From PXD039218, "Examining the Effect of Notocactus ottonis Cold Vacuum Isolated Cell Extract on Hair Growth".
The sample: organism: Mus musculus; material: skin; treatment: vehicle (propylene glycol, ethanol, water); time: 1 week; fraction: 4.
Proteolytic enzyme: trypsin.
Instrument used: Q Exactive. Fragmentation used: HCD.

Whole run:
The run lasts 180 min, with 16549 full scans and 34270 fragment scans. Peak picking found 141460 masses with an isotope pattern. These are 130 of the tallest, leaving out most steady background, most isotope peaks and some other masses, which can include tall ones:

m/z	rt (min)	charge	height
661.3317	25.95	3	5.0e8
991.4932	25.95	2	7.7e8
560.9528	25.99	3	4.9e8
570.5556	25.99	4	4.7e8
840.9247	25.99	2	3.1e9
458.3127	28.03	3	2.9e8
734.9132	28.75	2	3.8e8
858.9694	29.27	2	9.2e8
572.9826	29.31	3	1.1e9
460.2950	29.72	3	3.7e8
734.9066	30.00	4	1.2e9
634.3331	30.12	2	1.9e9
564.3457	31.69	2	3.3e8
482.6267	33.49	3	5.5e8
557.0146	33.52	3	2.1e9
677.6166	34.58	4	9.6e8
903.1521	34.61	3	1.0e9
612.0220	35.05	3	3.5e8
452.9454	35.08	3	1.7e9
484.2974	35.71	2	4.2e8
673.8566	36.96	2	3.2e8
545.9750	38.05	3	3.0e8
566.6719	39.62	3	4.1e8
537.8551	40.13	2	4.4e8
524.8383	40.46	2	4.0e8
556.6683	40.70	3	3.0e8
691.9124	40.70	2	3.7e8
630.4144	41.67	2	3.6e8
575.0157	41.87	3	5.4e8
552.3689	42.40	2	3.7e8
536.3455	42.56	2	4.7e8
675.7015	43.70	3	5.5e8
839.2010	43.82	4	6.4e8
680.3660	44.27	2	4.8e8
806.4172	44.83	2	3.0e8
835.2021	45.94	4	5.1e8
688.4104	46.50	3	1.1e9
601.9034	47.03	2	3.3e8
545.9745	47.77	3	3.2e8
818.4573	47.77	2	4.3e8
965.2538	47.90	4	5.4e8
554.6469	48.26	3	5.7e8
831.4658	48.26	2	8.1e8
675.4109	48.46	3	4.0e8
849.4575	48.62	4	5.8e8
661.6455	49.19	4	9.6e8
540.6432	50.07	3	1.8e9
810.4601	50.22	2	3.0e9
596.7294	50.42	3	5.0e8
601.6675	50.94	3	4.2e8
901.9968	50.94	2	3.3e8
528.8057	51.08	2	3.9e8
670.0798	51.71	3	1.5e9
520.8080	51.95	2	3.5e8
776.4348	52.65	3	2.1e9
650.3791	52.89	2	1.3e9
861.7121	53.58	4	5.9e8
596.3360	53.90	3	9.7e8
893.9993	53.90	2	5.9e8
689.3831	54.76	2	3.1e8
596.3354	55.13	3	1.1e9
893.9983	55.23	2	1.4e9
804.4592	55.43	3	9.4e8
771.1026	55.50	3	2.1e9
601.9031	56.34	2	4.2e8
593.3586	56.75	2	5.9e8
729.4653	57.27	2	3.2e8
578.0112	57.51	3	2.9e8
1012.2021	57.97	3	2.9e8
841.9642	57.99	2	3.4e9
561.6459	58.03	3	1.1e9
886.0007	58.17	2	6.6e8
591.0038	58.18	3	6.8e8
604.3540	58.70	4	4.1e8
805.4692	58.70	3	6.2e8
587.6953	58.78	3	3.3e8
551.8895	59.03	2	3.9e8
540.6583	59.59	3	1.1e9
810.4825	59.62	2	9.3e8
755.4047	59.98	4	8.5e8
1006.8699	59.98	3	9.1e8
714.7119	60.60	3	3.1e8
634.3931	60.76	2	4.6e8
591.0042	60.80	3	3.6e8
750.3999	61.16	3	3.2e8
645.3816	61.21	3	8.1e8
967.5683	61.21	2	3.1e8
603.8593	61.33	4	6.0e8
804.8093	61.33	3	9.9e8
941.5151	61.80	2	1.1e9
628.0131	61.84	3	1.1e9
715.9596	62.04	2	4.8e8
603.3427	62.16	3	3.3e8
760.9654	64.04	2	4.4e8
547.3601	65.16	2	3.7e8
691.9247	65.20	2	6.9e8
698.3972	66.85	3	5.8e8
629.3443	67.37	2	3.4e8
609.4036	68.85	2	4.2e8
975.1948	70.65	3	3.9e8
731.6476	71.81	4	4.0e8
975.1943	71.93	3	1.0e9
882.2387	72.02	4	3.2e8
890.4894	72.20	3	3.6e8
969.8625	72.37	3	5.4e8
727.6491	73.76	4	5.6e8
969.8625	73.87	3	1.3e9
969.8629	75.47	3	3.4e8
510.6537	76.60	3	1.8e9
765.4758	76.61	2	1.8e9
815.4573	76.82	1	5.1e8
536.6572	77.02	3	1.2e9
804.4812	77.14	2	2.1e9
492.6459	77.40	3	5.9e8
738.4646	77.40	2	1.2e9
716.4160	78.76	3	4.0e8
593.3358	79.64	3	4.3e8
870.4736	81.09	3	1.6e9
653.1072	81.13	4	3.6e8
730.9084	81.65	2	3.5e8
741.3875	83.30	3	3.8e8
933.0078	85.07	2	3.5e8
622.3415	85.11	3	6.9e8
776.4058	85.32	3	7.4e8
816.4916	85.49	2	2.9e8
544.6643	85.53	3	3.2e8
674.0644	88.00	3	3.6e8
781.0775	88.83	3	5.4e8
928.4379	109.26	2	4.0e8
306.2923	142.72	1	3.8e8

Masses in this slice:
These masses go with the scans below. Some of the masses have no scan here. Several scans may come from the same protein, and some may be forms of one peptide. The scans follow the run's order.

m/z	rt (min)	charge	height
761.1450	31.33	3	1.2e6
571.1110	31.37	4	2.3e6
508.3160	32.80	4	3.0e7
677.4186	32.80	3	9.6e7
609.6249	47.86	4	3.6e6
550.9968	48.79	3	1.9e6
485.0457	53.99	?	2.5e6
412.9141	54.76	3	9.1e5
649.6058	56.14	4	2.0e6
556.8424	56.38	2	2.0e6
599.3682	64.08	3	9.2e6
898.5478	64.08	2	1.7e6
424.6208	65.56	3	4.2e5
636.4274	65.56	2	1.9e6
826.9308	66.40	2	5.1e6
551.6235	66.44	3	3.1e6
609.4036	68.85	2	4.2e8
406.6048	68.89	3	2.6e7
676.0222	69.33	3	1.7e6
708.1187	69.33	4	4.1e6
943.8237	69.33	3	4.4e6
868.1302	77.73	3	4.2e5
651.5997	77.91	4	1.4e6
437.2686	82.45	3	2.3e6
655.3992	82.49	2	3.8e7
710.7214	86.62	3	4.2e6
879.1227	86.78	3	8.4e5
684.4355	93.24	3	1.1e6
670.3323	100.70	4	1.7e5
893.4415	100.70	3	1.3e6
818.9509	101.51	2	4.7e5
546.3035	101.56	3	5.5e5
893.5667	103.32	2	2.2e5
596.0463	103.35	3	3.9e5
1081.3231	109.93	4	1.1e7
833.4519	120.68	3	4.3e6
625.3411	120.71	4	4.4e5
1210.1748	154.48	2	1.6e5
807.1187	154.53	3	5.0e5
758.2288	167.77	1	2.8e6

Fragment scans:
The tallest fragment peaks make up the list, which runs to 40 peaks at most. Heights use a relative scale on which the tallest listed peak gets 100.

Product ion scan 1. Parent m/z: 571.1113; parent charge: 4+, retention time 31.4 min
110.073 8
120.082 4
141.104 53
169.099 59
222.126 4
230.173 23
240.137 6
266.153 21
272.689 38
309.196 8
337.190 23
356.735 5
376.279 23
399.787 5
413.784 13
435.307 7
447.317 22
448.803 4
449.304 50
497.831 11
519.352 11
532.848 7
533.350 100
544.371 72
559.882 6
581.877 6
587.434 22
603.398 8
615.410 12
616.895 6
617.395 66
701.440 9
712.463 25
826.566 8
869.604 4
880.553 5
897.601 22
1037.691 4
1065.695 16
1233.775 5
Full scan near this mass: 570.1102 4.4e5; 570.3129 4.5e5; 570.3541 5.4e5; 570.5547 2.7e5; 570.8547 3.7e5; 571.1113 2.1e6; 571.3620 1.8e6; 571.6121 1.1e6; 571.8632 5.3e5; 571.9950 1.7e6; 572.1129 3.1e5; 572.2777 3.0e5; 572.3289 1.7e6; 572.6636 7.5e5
Marked peaks:
* 376.279 = y1
* 447.317 = y2
* 544.371 = y3
* 272.689 = y3++
* 615.410 = y4
* 712.463 = y5
* 356.735 = y5++
* 880.553 = y7
* 587.434 = b1
* 826.566 = b4
* 413.784 = b4++
* 897.601 = b5
* 449.304 = b5++
* 497.831 = b6++
* 1065.695 = b7
* 533.350 = b7++
* 581.877 = b8++
* 1233.775 = b9
* 617.395 = b9++
* 701.440 = b11++
* 869.604 = a5
* 1037.691 = a7
* 141.104 = internal-PA-CO
* 169.099 = internal-PA
* 240.137 = internal-PAA
* 266.153 = internal-PAP
* 337.190 = internal-APAP
* 230.173 = intact tag
Proposed sequence: (tmt)-K(tmt)PAAAPAPAPAPAPAPAK(tmt) 0.99

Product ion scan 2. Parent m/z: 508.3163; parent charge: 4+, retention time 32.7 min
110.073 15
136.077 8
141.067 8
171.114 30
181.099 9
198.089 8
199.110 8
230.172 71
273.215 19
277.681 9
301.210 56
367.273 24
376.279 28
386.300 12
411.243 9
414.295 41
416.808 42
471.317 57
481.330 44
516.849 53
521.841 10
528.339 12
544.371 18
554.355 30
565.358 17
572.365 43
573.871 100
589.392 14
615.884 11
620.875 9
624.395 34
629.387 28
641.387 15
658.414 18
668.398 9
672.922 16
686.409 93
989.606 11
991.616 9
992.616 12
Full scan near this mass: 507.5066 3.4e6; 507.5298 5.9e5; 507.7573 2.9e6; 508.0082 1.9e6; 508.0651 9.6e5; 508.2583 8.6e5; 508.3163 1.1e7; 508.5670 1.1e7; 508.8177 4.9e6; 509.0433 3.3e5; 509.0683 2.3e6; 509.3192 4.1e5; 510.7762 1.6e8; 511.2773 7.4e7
Marked peaks:
* 376.279 = y1
* 367.273 = y2++
* 416.808 = y3++
* 481.330 = y4++
* 516.849 = y5++
* 573.871 = y6++
* 624.395 = y7++
* 672.922 = y8++
* 301.210 = b1
* 414.295 = b2
* 471.317 = b3
* 572.365 = b4
* 686.409 = b5
* 565.358 = y6-NH3++
* 615.884 = y7-NH3++
* 554.355 = b4-H2O
* 668.398 = b5-H2O
* 273.215 = a1
* 386.300 = a2
* 544.371 = a4
* 658.414 = a5
* 171.114 = internal-LG
* 181.099 = internal-PT-H2O
* 199.110 = internal-PT
* 230.172 = intact tag
Proposed sequence: (tmt)-ALGTNPTNAEVK(tmt)K(tmt) 0.99

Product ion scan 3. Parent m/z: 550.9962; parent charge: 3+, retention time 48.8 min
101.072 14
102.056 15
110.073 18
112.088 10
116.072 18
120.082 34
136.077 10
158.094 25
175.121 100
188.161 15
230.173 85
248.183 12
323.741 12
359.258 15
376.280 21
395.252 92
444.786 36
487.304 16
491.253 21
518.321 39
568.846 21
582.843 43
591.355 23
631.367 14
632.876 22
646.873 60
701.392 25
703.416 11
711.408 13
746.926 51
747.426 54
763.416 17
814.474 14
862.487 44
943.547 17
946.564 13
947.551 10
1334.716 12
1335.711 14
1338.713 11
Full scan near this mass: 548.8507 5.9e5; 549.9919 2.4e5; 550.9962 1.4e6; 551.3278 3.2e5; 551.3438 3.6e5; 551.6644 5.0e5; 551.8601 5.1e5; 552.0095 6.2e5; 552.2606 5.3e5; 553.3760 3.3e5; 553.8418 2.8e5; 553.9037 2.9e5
Marked peaks:
* 175.121 = y1
* 487.304 = y4
* 763.416 = y6
* 862.487 = y7
* 395.252 = b3++
* 444.786 = b4++
* 518.321 = b5++
* 582.843 = b6++
* 646.873 = b7++
* 703.416 = b8++
* 158.094 = y1-NH3
* 101.072 = Q immonium
* 102.056 = E immonium
* 112.088 = R-NH3 immonium
* 120.082 = F immonium
* 230.173 = intact tag
Proposed sequence: (tmt)-SK(tmt)DVFEQLAR 0.99

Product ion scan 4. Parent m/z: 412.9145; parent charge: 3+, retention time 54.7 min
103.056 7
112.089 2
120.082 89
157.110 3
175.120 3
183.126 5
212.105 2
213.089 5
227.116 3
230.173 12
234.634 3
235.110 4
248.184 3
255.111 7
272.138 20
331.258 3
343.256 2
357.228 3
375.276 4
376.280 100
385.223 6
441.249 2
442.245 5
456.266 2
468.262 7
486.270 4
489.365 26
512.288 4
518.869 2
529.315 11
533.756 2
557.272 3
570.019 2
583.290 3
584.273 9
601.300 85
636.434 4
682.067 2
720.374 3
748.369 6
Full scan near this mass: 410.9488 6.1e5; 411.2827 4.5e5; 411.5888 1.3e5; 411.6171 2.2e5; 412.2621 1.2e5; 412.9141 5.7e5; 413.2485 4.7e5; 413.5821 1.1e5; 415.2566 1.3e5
Marked peaks:
* 376.280 = y1
* 489.365 = y2
* 636.434 = y3
* 272.138 = b2
* 385.223 = b3
* 486.270 = b4
* 601.300 = b5
* 748.369 = b6
* 255.111 = b2-NH3
* 468.262 = b4-H2O
* 234.634 = b4-H2O++
* 583.290 = b5-H2O
* 584.273 = b5-NH3
* 357.228 = a3
* 720.374 = a6
* 112.089 = R-NH3 immonium
* 120.082 = F immonium
* 230.173 = intact tag
Proposed sequence: RDLTDFLK(tmt) 0.99

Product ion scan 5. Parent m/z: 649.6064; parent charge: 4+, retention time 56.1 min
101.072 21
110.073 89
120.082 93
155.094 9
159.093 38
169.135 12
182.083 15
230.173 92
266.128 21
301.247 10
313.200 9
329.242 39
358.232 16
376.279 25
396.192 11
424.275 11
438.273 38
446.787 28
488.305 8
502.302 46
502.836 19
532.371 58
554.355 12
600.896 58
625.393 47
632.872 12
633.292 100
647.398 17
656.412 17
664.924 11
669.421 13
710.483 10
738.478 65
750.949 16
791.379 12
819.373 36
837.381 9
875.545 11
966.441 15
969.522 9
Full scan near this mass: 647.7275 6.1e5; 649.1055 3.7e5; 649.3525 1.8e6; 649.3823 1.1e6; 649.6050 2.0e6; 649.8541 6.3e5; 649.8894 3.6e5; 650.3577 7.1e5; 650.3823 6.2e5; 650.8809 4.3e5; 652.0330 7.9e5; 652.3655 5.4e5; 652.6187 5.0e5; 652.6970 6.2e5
Marked peaks:
* 376.279 = y1
* 532.371 = y3
* 647.398 = y4
* 502.836 = y5++
* 600.896 = y7++
* 664.924 = y8++
* 750.949 = y10++
* 358.232 = b1
* 633.292 = b3
* 819.373 = b4
* 966.441 = b5
* 656.412 = y8-NH3++
* 791.379 = a4
* 669.421 = internal-PVK(tmt)N(deam)
* 101.072 = Q immonium
* 120.082 = F immonium
* 159.093 = W immonium
* 230.173 = intact tag
Proposed sequence: (tmt)-QC(cam)DWFQGDQPVK(tmt)N(deam)GVK(tmt) with an M+1 precursor 0.80; else other 0.20

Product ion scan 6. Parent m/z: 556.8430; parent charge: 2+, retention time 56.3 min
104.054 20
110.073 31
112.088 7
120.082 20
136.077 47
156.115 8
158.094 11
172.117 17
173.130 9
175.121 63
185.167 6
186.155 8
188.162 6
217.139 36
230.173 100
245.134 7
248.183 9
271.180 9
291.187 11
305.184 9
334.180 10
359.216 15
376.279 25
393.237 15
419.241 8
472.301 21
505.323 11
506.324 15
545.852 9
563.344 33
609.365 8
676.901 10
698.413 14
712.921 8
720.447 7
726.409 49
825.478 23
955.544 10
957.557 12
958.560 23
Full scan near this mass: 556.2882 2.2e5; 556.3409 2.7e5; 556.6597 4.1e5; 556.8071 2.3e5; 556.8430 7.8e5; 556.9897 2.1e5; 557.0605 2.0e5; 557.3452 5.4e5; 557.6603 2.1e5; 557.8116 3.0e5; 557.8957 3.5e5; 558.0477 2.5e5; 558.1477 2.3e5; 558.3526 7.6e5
Marked peaks:
* 175.121 = y1
* 720.447 = y6
* 393.237 = b1
* 506.324 = b2
* 563.344 = b3
* 726.409 = b4
* 825.478 = b5
* 158.094 = y1-NH3
* 271.180 = y2-NH3
* 698.413 = a4
* 334.180 = internal-IGY
* 112.088 = R-NH3 immonium
* 136.077 = Y immonium
* 230.173 = intact tag
Proposed sequence: (tmt)-YIGYVIR 0.99

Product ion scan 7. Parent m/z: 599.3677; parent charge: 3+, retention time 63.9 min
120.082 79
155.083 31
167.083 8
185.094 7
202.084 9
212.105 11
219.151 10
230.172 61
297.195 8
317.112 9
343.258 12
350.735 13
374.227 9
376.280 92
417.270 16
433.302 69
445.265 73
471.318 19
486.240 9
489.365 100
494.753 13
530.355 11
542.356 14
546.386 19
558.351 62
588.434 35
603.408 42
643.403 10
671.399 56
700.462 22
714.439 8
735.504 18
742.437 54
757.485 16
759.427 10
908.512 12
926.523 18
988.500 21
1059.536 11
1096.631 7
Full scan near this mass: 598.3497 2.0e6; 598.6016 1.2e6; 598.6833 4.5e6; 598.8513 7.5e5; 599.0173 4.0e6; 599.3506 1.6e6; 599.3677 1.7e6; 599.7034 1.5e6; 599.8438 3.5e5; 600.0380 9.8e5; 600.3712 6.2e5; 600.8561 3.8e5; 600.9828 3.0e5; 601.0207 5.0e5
Marked peaks:
* 376.280 = y1
* 433.302 = y2
* 546.386 = y3
* 603.408 = y4
* 700.462 = y5
* 350.735 = y5++
* 757.485 = y6
* 343.258 = b1
* 471.318 = b2
* 542.356 = b3
* 671.399 = b4
* 742.437 = b5
* 926.523 = b7
* 1096.631 = b9
* 908.512 = b7-H2O
* 643.403 = a4
* 714.439 = a5
* 155.083 = internal-GP
* 167.083 = internal-PS-H2O
* 185.094 = internal-PS
* 212.105 = internal-GPG
* 230.172 = intact tag
Proposed sequence: (tmt)-LQAEAPSLGPGLGK(tmt) 0.99

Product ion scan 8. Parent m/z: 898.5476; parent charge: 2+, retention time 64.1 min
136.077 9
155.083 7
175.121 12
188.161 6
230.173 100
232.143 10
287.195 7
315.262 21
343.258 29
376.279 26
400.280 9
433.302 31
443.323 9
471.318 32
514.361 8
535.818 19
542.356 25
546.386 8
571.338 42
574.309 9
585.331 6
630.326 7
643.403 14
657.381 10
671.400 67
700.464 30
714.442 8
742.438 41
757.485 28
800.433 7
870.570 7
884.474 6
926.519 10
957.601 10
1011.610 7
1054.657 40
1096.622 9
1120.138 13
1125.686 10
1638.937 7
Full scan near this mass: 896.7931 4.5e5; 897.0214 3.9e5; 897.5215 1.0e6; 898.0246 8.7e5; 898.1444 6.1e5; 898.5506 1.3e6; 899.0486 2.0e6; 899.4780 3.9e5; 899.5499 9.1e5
Same neutral mass as scan 7, at another charge and at about the same time. Shared peaks include that scan's b5, b7, b9, y1, y2, y3, y5 and y6.
Marked peaks:
* 376.279 = y1
* 433.302 = y2
* 546.386 = y3
* 700.464 = y5
* 757.485 = y6
* 870.570 = y7
* 957.601 = y8
* 1054.657 = y9
* 1125.686 = y10
* 343.258 = b1
* 471.318 = b2
* 542.356 = b3
* 671.400 = b4
* 742.438 = b5
* 926.519 = b7
* 1096.622 = b9
* 315.262 = a1
* 443.323 = a2
* 514.361 = a3
* 643.403 = a4
* 714.442 = a5
* 155.083 = internal-GP
* 230.173 = intact tag
Proposed sequence: (tmt)-LQAEAPSLGPGLGK(tmt) 0.99

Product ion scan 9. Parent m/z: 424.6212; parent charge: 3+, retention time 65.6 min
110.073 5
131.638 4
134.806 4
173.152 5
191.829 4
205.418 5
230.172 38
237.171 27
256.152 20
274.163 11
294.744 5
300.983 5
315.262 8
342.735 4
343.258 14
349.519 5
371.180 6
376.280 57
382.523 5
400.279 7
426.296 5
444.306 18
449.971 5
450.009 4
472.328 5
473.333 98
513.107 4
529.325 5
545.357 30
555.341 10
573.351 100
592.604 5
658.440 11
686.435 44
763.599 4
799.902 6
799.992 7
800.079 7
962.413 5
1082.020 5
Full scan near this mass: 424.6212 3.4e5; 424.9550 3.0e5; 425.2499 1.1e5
Marked peaks:
* 376.280 = y1
* 473.333 = y2
* 237.171 = y2++
* 343.258 = b1
* 444.306 = b2
* 573.351 = b3
* 686.435 = b4
* 426.296 = b2-H2O
* 555.341 = b3-H2O
* 315.262 = a1
* 545.357 = a3
* 658.440 = a4
* 230.172 = intact tag
Proposed sequence: (tmt)-LTEIIPK(tmt) 0.99

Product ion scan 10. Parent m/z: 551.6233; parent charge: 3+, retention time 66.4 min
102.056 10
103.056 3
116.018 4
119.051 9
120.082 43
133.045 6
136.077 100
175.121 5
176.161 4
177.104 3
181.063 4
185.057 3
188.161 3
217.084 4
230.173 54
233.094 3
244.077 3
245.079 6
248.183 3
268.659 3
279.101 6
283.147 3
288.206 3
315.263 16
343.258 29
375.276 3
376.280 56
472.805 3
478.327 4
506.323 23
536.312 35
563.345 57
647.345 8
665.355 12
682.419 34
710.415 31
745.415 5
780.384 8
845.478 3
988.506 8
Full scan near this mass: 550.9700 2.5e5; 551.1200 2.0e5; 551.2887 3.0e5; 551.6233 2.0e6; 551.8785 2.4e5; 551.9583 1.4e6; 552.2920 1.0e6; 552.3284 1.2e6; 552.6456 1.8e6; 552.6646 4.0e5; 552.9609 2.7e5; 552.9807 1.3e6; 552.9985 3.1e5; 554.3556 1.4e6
Marked peaks:
* 376.280 = y1
* 536.312 = y2
* 268.659 = y2++
* 665.355 = y3
* 780.384 = y4
* 343.258 = b1
* 506.323 = b2
* 563.345 = b3
* 710.415 = b4
* 988.506 = b6
* 647.345 = y3-H2O
* 315.263 = a1
* 478.327 = a2
* 682.419 = a4
* 217.084 = internal-DE-CO
* 245.079 = internal-DE
* 279.101 = internal-YD
* 102.056 = E immonium
* 120.082 = F immonium
* 133.045 = C(cam) immonium
* 136.077 = Y immonium
* 230.173 = intact tag
Proposed sequence: (tmt)-IYGFYDEC(cam)K(tmt) 0.99

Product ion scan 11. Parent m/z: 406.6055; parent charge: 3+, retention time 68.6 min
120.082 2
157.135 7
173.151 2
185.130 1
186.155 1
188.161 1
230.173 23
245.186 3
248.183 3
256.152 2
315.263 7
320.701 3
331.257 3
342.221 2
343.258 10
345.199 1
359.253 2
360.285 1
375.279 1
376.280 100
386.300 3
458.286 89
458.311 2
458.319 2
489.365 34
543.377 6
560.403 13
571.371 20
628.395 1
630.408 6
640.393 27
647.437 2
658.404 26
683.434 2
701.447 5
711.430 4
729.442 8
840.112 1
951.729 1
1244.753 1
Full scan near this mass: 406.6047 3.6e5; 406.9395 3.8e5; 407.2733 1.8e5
Marked peaks:
* 376.280 = y1
* 489.365 = y2
* 245.186 = y2++
* 560.403 = y3
* 647.437 = y4
* 343.258 = b1
* 458.286 = b2
* 571.371 = b3
* 658.404 = b4
* 729.442 = b5
* 359.253 = y1-NH3
* 630.408 = y4-NH3
* 640.393 = b4-H2O
* 711.430 = b5-H2O
* 315.263 = a1
* 543.377 = a3
* 701.447 = a5
* 157.135 = internal-AI-CO
* 185.130 = internal-AI
* 230.173 = intact tag
Proposed sequence: (tmt)-IDLSAIK(tmt) 0.95

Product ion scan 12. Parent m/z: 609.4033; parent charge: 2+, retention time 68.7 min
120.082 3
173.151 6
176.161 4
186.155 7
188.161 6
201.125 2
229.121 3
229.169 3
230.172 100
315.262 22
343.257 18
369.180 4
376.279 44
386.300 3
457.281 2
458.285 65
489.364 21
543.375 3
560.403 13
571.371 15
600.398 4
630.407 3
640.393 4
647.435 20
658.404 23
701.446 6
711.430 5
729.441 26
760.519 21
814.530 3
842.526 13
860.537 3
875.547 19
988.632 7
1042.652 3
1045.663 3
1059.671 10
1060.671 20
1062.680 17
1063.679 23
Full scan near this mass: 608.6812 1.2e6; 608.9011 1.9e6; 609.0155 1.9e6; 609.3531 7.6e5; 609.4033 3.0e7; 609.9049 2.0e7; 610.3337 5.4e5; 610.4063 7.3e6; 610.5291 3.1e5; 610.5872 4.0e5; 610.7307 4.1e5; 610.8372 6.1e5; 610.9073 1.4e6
Same neutral mass as scan 11, at another charge and at about the same time. Shared peaks include that scan's b2, b3, b4, b5, y1, y2, y3 and y4.
Marked peaks:
* 376.279 = y1
* 489.364 = y2
* 560.403 = y3
* 647.435 = y4
* 760.519 = y5
* 875.547 = y6
* 343.257 = b1
* 458.285 = b2
* 571.371 = b3
* 658.404 = b4
* 729.441 = b5
* 842.526 = b6
* 630.407 = y4-NH3
* 640.393 = b4-H2O
* 711.430 = b5-H2O
* 315.262 = a1
* 543.375 = a3
* 701.446 = a5
* 814.530 = a6
* 600.398 = prec-H2O++
* 201.125 = internal-LS
* 229.121 = internal-DL
* 230.172 = intact tag
Proposed sequence: (tmt)-IDLSAIK(tmt) 0.95

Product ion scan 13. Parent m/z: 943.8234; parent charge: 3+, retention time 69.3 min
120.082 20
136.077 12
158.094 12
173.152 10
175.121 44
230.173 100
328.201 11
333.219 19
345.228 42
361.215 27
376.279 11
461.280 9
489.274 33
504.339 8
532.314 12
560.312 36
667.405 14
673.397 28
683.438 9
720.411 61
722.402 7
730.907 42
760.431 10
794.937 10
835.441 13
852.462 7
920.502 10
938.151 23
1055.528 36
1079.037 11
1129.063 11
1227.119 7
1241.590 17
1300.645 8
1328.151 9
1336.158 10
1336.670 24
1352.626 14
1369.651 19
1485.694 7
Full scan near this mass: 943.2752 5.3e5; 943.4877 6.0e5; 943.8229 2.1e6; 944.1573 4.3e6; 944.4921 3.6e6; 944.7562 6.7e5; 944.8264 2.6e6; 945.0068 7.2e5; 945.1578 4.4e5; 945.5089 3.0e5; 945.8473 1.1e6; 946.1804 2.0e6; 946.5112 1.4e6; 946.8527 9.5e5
Marked peaks:
* 175.121 = y1
* 345.228 = y3
* 720.411 = y6
* 835.441 = y7
* 1241.590 = y11
* 1369.651 = y12
* 1079.037 = y17++
* 361.215 = b1
* 489.274 = b2
* 560.312 = b3
* 673.397 = b4
* 760.431 = b5
* 730.907 = b9++
* 794.937 = b10++
* 1055.528 = b15++
* 1129.063 = b16++
* 158.094 = y1-NH3
* 328.201 = y3-NH3
* 1352.626 = y12-NH3
* 333.219 = a1
* 461.280 = a2
* 532.314 = a3
* 938.151 = prec-NH3+++
* 120.082 = F immonium
* 136.077 = Y immonium
* 230.173 = intact tag
Proposed sequence: (tmt)-MQAISNNK(tmt)DQGGYEDFVEGLR 0.99

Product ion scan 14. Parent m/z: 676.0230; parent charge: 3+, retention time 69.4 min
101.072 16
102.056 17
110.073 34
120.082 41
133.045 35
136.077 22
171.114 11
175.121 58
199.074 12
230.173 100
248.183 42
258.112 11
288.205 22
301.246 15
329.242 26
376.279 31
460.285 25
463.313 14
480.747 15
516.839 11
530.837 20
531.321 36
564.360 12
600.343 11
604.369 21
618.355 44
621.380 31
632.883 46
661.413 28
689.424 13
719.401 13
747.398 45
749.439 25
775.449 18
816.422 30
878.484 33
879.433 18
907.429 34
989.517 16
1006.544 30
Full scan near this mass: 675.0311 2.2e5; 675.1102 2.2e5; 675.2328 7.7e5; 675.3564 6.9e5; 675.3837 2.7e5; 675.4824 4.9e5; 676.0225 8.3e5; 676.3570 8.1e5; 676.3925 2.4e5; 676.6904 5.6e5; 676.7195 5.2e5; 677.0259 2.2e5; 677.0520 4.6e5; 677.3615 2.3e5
Marked peaks:
* 175.121 = y1
* 288.205 = y2
* 621.380 = y5
* 749.439 = y6
* 878.484 = y7
* 1006.544 = y8
* 329.242 = b1
* 460.285 = b2
* 531.321 = b3
* 618.355 = b4
* 747.398 = b5
* 907.429 = b6
* 989.517 = y8-NH3
* 600.343 = b4-H2O
* 301.246 = a1
* 719.401 = a5
* 879.433 = a6
* 258.112 = internal-QE
* 101.072 = Q immonium
* 102.056 = E immonium
* 120.082 = F immonium
* 133.045 = C(cam) immonium
* 230.173 = intact tag
Proposed sequence: (tmt)-VMASEC(cam)IQEQSFVIR 0.99

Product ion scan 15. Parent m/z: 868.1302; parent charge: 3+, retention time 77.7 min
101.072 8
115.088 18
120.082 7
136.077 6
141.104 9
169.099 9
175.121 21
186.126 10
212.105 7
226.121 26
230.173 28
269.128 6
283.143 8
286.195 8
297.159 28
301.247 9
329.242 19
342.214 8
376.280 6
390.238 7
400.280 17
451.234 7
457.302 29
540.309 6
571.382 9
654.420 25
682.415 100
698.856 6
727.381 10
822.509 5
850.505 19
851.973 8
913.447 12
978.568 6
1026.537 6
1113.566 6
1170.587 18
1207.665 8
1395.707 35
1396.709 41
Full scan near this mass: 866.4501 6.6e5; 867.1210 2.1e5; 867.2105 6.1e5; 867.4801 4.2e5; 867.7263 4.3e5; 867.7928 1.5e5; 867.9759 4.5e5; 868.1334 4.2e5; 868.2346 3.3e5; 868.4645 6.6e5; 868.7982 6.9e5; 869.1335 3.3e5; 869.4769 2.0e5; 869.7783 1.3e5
Marked peaks:
* 175.121 = y1
* 451.234 = y3
* 226.121 = y3++
* 727.381 = y5
* 913.447 = y7
* 1026.537 = y8
* 1113.566 = y9
* 1170.587 = y10
* 1395.707 = y12
* 329.242 = b1
* 400.280 = b2
* 457.302 = b3
* 682.415 = b5
* 850.505 = b7
* 978.568 = b8
* 1207.665 = b11
* 301.247 = a1
* 654.420 = a5
* 822.509 = a7
* 141.104 = internal-PA-CO
* 169.099 = internal-PA
* 283.143 = internal-GPQ
* 297.159 = internal-QPA
* 101.072 = Q immonium
* 120.082 = F immonium
* 136.077 = Y immonium
* 230.173 = intact tag
* 1396.709 = y12 13C
Proposed sequence: (tmt)-VAGPQPAQTGAPQGSLGEYLFER 0.99

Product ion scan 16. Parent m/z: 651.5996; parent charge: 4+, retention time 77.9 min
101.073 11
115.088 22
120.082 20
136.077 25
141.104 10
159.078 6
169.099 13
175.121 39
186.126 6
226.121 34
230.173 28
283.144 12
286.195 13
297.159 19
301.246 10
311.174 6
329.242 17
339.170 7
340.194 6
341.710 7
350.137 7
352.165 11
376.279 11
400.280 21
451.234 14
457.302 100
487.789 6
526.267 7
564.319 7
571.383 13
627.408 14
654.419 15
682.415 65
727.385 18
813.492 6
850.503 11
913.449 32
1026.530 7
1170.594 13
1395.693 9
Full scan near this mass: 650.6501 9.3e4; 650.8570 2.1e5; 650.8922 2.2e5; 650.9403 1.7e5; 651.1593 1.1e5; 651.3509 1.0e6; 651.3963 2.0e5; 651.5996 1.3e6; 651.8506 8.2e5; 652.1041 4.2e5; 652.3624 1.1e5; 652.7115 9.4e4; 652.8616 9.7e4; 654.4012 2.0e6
Marked peaks:
* 175.121 = y1
* 451.234 = y3
* 226.121 = y3++
* 564.319 = y4
* 727.385 = y5
* 913.449 = y7
* 1026.530 = y8
* 1170.594 = y10
* 1395.693 = y12
* 329.242 = b1
* 400.280 = b2
* 457.302 = b3
* 682.415 = b5
* 850.503 = b7
* 301.246 = a1
* 654.419 = a5
* 141.104 = internal-PA-CO
* 159.078 = internal-TG
* 169.099 = internal-PA
* 283.144 = internal-GPQ
* 297.159 = internal-QPA
* 350.137 = internal-GEY
* 526.267 = internal-PAQTGA
* 101.073 = Q immonium
* 120.082 = F immonium
* 136.077 = Y immonium
* 230.173 = intact tag
Proposed sequence: (tmt)-VAGPQPAQTGAPQGSLGEYLFER with an M+1 precursor 0.99

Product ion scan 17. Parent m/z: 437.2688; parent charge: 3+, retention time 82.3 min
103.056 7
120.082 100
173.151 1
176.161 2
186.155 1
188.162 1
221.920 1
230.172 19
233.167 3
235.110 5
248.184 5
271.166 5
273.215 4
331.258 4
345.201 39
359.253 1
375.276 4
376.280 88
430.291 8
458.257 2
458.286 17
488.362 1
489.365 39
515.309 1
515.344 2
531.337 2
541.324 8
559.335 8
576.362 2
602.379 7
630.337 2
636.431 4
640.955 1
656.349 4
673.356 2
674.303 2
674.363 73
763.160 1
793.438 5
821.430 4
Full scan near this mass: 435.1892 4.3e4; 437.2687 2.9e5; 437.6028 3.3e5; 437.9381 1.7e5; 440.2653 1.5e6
Relative to scan 4, this peptide measures about 73.06 Da heavier. Shared peaks include scan 4's y1, y2 and y3. Shifted by that mass: that scan's b2 to 345.201 (b1 here), b3 to 458.286 (b2 here), b4 to 559.335 (b3 here), b5 to 674.363 (b4 here), b6 to 821.430 (b5 here).
Marked peaks:
* 376.280 = y1
* 489.365 = y2
* 636.431 = y3
* 345.201 = b1
* 458.286 = b2
* 559.335 = b3
* 674.363 = b4
* 821.430 = b5
* 359.253 = y1-NH3
* 541.324 = b3-H2O
* 656.349 = b4-H2O
* 430.291 = a2
* 531.337 = a3
* 793.438 = a5
* 120.082 = F immonium
* 230.172 = intact tag
Proposed sequence: (tmt)-DLTDFLK(tmt) 0.99

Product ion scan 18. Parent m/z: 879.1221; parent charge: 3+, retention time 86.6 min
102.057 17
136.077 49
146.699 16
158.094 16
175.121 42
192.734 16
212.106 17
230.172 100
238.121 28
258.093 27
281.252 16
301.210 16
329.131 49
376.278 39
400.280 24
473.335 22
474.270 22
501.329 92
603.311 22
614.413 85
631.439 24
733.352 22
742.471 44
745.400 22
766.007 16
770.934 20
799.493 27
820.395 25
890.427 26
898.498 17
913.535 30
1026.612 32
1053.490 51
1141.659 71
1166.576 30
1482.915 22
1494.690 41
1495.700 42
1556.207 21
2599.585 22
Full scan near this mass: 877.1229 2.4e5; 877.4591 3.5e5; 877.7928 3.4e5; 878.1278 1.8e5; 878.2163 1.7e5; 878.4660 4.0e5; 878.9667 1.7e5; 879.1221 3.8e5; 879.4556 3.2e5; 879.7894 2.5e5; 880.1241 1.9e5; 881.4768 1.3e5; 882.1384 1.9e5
Marked peaks:
* 175.121 = y1
* 474.270 = y4
* 603.311 = y5
* 890.427 = y8
* 1053.490 = y9
* 1166.576 = y10
* 1494.690 = y13
* 301.210 = b1
* 400.280 = b2
* 501.329 = b3
* 614.413 = b4
* 742.471 = b5
* 799.493 = b6
* 913.535 = b7
* 1026.612 = b8
* 1141.659 = b9
* 158.094 = y1-NH3
* 473.335 = a3
* 258.093 = internal-PC(cam)
* 329.131 = internal-PC(cam)A
* 102.057 = E immonium
* 136.077 = Y immonium
* 230.172 = intact tag
* 1495.700 = y13 13C
Proposed sequence: (tmt)-AVTLQGNLDPC(cam)ALYASEEEIGR 0.99

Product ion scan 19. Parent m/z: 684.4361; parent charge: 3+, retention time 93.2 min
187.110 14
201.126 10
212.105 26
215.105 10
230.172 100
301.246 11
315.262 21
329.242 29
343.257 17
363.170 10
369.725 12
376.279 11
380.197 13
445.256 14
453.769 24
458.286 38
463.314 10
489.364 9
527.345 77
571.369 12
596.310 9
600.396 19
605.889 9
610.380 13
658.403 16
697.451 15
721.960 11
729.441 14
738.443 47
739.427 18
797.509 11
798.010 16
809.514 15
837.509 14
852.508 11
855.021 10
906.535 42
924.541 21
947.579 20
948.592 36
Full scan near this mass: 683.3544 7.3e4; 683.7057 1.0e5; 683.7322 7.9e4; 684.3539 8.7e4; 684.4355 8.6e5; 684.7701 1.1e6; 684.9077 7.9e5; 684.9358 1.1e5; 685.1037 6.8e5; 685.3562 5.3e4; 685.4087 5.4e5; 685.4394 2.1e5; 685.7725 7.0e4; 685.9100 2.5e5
Against scan 11, the neutral mass is about 833.49 Da heavier. The peaks in common include that scan's b1, b2, b3, b4, b5 and y1.
Marked peaks:
* 376.279 = y1
* 463.314 = y2
* 610.380 = y3
* 739.427 = y4
* 852.508 = y5
* 697.451 = y8++
* 797.509 = y10++
* 855.021 = y11++
* 343.257 = b1
* 458.286 = b2
* 571.369 = b3
* 658.403 = b4
* 729.441 = b5
* 600.396 = b7++
* 315.262 = a1
* 230.172 = intact tag
* 798.010 = y10++ 13C
Proposed sequence: (tmt)-IDLSAIK(tmt)IEFSK(tmt) 0.99

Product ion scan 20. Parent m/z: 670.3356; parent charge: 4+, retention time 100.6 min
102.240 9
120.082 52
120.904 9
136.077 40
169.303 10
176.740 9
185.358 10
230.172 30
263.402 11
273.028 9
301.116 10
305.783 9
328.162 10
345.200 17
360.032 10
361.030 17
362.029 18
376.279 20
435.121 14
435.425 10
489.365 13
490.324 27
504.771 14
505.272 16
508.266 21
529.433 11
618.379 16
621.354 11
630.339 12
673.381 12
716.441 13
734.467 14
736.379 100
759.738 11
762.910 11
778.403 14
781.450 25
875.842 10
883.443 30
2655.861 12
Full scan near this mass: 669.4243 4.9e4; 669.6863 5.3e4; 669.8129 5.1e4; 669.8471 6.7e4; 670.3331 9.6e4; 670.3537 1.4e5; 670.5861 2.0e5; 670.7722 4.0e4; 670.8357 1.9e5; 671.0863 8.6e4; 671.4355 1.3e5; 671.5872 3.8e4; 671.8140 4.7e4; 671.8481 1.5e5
Marked peaks:
* 376.279 = y1
* 490.324 = y2
* 618.379 = y3
* 781.450 = y4
* 345.200 = b1
* 508.266 = b2
* 621.354 = b3
* 736.379 = b4
* 883.443 = b5
* 301.116 = internal-DQG
* 120.082 = F immonium
* 136.077 = Y immonium
* 230.172 = intact tag
Proposed sequence: (tmt)-DYLDFLDDEEDQGIYQNK(tmt) 0.99

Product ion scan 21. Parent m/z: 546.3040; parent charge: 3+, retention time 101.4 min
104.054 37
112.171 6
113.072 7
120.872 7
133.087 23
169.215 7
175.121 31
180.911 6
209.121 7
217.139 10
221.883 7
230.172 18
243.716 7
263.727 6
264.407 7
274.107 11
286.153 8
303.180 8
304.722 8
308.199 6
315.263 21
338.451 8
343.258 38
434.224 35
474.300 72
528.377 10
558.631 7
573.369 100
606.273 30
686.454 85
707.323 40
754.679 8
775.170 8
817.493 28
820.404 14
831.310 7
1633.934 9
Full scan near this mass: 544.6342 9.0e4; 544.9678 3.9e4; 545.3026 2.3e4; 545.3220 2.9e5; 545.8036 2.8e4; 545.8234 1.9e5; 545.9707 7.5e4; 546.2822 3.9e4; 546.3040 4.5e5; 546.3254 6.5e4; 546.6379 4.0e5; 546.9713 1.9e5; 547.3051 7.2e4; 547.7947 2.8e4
Marked peaks:
* 175.121 = y1
* 303.180 = y2
* 434.224 = y3
* 606.273 = y5
* 707.323 = y6
* 820.404 = y7
* 343.258 = b1
* 474.300 = b2
* 573.369 = b3
* 686.454 = b4
* 817.493 = b5
* 286.153 = y2-NH3
* 315.263 = a1
* 274.107 = internal-TGD
* 104.054 = M immonium
* 230.172 = intact tag
Proposed sequence: (tmt)-IMVLMLTGDMQR 0.99

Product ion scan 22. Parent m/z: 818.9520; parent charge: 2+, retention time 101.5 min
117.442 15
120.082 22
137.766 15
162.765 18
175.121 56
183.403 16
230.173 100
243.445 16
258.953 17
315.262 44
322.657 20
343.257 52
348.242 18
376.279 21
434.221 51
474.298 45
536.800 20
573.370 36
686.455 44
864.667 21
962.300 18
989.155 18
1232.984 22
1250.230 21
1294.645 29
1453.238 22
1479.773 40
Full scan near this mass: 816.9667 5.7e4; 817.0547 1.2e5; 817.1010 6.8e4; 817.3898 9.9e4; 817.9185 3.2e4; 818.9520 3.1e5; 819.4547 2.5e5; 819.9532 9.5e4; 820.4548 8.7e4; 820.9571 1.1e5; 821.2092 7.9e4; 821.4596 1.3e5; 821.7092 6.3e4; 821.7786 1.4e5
Same neutral mass as scan 21, at another charge and at about the same time. Recurring here: scan 21's b1, b2, b3, b4, y1 and y3.
Marked peaks:
* 175.121 = y1
* 434.221 = y3
* 1294.645 = y11
* 343.257 = b1
* 474.298 = b2
* 573.370 = b3
* 686.455 = b4
* 315.262 = a1
* 230.173 = intact tag
Proposed sequence: (tmt)-IMVLMLTGDMQR 0.99

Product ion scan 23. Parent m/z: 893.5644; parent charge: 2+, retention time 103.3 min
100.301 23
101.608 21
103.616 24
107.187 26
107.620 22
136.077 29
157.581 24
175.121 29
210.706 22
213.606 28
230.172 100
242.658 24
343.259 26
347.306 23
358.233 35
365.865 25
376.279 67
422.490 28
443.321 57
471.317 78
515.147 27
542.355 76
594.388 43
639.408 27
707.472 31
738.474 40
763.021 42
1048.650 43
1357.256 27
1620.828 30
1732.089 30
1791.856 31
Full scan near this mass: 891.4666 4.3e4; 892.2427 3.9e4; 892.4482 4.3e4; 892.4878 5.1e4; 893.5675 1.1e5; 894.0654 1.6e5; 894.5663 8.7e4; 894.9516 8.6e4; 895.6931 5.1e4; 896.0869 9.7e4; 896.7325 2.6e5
Marked peaks:
* 376.279 = y1
* 594.388 = y3
* 707.472 = y4
* 1048.650 = y7
* 358.233 = b2
* 471.317 = b3
* 542.355 = b4
* 639.408 = b5
* 738.474 = b6
* 443.321 = a3
* 230.172 = intact tag
Proposed sequence: (tmt)-AGLAPVPMIIFAK(tmt) 0.99

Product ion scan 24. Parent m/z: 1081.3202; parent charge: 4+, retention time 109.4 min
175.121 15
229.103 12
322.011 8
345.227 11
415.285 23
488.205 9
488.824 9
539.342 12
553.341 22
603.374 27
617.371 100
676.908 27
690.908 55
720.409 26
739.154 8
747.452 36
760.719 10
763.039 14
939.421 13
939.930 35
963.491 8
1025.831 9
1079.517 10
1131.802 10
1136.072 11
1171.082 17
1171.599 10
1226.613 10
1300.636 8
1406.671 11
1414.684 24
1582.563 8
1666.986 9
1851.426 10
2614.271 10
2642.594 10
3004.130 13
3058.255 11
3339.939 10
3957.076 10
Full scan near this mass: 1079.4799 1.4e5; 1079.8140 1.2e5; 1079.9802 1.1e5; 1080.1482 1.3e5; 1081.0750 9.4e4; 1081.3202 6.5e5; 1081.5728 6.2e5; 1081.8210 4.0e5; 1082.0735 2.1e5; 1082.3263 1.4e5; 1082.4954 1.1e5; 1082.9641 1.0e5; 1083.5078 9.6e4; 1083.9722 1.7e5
Marked peaks:
* 175.121 = y1
* 345.227 = y3
* 720.409 = y6
* 1171.082 = y19++
* 1300.636 = y21++
* 1414.684 = y23++
* 415.285 = b3++
* 488.824 = b4++
* 553.341 = b5++
* 617.371 = b6++
* 690.908 = b7++
* 747.452 = b8++
* 1226.613 = y20-NH3++
* 229.103 = internal-PM
* 488.205 = internal-PMMQ
Proposed sequence: (tmt)-K(tmt)IEFEQFLPMMQAISNNK(tmt)DQGGYEDFVEGLR with an M+1 precursor 0.30; else (tmt)-K(tmt)IEFEQFLPMMQAISN(deam)NK(tmt)DQGGYEDFVEGLR 0.25; else (tmt)-K(tmt)IEFEQFLPMMQAISNN(deam)K(tmt)DQGGYEDFVEGLR 0.25; else other 0.20

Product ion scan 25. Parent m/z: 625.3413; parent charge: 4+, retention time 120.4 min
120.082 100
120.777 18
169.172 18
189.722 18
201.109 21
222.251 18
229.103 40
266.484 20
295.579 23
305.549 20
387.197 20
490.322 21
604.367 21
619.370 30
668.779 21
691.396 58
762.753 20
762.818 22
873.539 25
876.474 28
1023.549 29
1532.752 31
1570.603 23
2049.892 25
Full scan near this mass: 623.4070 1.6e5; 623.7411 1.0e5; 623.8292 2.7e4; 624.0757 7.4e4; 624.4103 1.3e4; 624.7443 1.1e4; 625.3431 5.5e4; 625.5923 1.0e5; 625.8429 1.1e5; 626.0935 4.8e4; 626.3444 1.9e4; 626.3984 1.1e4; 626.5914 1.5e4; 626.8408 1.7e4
Marked peaks:
* 490.322 = y2
* 604.367 = y3
* 691.396 = y4
* 619.370 = b3
* 876.474 = b5
* 1023.549 = b6
* 201.109 = internal-PM-CO
* 229.103 = internal-PM
* 120.082 = F immonium
Proposed sequence: (tmt)-IEFEQFLPMMQAISNNK(tmt) 0.90

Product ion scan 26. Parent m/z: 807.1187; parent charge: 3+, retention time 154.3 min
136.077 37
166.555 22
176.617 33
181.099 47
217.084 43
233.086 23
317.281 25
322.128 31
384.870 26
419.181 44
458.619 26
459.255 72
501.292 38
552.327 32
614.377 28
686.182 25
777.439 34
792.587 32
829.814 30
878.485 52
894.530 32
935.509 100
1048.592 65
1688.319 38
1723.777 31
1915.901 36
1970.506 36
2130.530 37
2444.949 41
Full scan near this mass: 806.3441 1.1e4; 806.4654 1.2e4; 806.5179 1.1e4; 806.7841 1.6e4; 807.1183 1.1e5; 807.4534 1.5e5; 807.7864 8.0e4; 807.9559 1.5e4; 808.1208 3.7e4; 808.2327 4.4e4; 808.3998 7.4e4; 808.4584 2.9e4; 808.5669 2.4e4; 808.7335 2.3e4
Marked peaks:
* 322.128 = y3
* 419.181 = y4
* 501.292 = b3
* 614.377 = b4
* 777.439 = b5
* 878.485 = b6
* 935.509 = b7
* 1048.592 = b8
* 217.084 = y2-H2O
* 136.077 = Y immonium
Proposed sequence: (tmt)-GVDIYTGLLSALASVPTLPSES 0.90

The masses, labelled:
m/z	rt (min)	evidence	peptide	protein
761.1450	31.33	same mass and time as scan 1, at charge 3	(tmt)-K(tmt)PAAAPAPAPAPAPAPAK(tmt)	Myl1
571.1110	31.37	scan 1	(tmt)-K(tmt)PAAAPAPAPAPAPAPAK(tmt)	Myl1
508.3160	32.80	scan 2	(tmt)-ALGTNPTNAEVK(tmt)K(tmt)	Myl1
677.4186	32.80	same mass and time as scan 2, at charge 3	(tmt)-ALGTNPTNAEVK(tmt)K(tmt)	Myl1
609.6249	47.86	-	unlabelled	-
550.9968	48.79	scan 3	(tmt)-SK(tmt)DVFEQLAR	Mcm3
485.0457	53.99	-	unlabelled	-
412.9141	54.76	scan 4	RDLTDFLK(tmt)	Col6a3
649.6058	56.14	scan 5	(tmt)-QC(cam)DWFQGDQPVK(tmt)N(deam)GVK(tmt) with an M+1 precursor (uncertain)	Col6a3, if the peptide is right
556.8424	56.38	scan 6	(tmt)-YIGYVIR	Col6a3
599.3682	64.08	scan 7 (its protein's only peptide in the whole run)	(tmt)-LQAEAPSLGPGLGK(tmt)	Col17a1 (rests on one peptide)
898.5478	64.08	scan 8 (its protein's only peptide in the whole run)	(tmt)-LQAEAPSLGPGLGK(tmt)	Col17a1 (rests on one peptide)
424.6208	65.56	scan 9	(tmt)-LTEIIPK(tmt)	Itgb2
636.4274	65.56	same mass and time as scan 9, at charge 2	(tmt)-LTEIIPK(tmt)	Itgb2
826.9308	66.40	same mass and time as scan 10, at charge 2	(tmt)-IYGFYDEC(cam)K(tmt)	Ppp1ca (or a close relative)
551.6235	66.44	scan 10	(tmt)-IYGFYDEC(cam)K(tmt)	Ppp1ca (or a close relative)
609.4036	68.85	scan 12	(tmt)-IDLSAIK(tmt)	Myl1 (or a close relative)
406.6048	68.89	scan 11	(tmt)-IDLSAIK(tmt)	Myl1 (or a close relative)
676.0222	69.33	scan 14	(tmt)-VMASEC(cam)IQEQSFVIR	Itgb2
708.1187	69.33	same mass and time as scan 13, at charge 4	(tmt)-MQAISNNK(tmt)DQGGYEDFVEGLR	Myl1
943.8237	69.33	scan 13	(tmt)-MQAISNNK(tmt)DQGGYEDFVEGLR	Myl1
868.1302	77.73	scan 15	(tmt)-VAGPQPAQTGAPQGSLGEYLFER	Ftl1
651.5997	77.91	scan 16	(tmt)-VAGPQPAQTGAPQGSLGEYLFER with an M+1 precursor	Ftl1
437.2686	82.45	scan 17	(tmt)-DLTDFLK(tmt)	Col6a3
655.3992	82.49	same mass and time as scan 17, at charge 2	(tmt)-DLTDFLK(tmt)	Col6a3
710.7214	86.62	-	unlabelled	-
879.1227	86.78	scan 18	(tmt)-AVTLQGNLDPC(cam)ALYASEEEIGR	Urod
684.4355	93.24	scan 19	(tmt)-IDLSAIK(tmt)IEFSK(tmt)	Myl1
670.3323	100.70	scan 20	(tmt)-DYLDFLDDEEDQGIYQNK(tmt)	Mcm3
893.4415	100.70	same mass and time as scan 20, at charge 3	(tmt)-DYLDFLDDEEDQGIYQNK(tmt)	Mcm3
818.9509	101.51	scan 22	(tmt)-IMVLMLTGDMQR	Col6a3
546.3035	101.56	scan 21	(tmt)-IMVLMLTGDMQR	Col6a3
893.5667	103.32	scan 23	(tmt)-AGLAPVPMIIFAK(tmt)	Urod
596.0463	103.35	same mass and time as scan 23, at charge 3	(tmt)-AGLAPVPMIIFAK(tmt)	Urod
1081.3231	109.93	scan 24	(tmt)-K(tmt)IEFEQFLPMMQAISNNK(tmt)DQGGYEDFVEGLR with an M+1 precursor (only a guess)	Myl1, if the peptide is right
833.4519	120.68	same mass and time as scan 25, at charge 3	(tmt)-IEFEQFLPMMQAISNNK(tmt)	Myl1
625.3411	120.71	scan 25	(tmt)-IEFEQFLPMMQAISNNK(tmt)	Myl1
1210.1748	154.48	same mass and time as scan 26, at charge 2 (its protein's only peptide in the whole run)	(tmt)-GVDIYTGLLSALASVPTLPSES	Acy1 (rests on one peptide)
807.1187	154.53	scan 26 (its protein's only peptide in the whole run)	(tmt)-GVDIYTGLLSALASVPTLPSES	Acy1 (rests on one peptide)
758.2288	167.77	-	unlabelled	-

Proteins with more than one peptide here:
- Scans 1, 2, 11, 12, 13, 19 and 25: 6 peptides of Myosin light chain 1/3, skeletal muscle isoform (Myl1, P05977, Mus musculus). These scans cover residues 9-26, 32-43, 75-87 and 102-131 of its 188 residues. 1 of the peptides could also come from a close relative. Scan 24 may belong here too.
- Scans 3 and 20: 2 peptides of DNA replication licensing factor MCM3 (Mcm3, P25206, Mus musculus). These scans cover residues 18-35 and 292-301 of its 812 residues.
- Scans 4, 6, 17, 21 and 22: 4 peptides of Collagen alpha-3(VI) chain (Col6a3, E9PWQ3, Mus musculus). These scans cover residues 2569-2576, 2638-2644 and 2735-2746 of its 3284 residues. Scan 5 may belong here too.
- Scans 9 and 14: 2 peptides of Integrin beta-2 (Itgb2, P11835, Mus musculus). These scans cover residues 334-340 and 416-430 of its 771 residues.
- Scans 18 and 23: 2 peptides of Uroporphyrinogen decarboxylase (Urod, P70697, Mus musculus). These scans cover residues 251-263 and 298-319 of its 367 residues.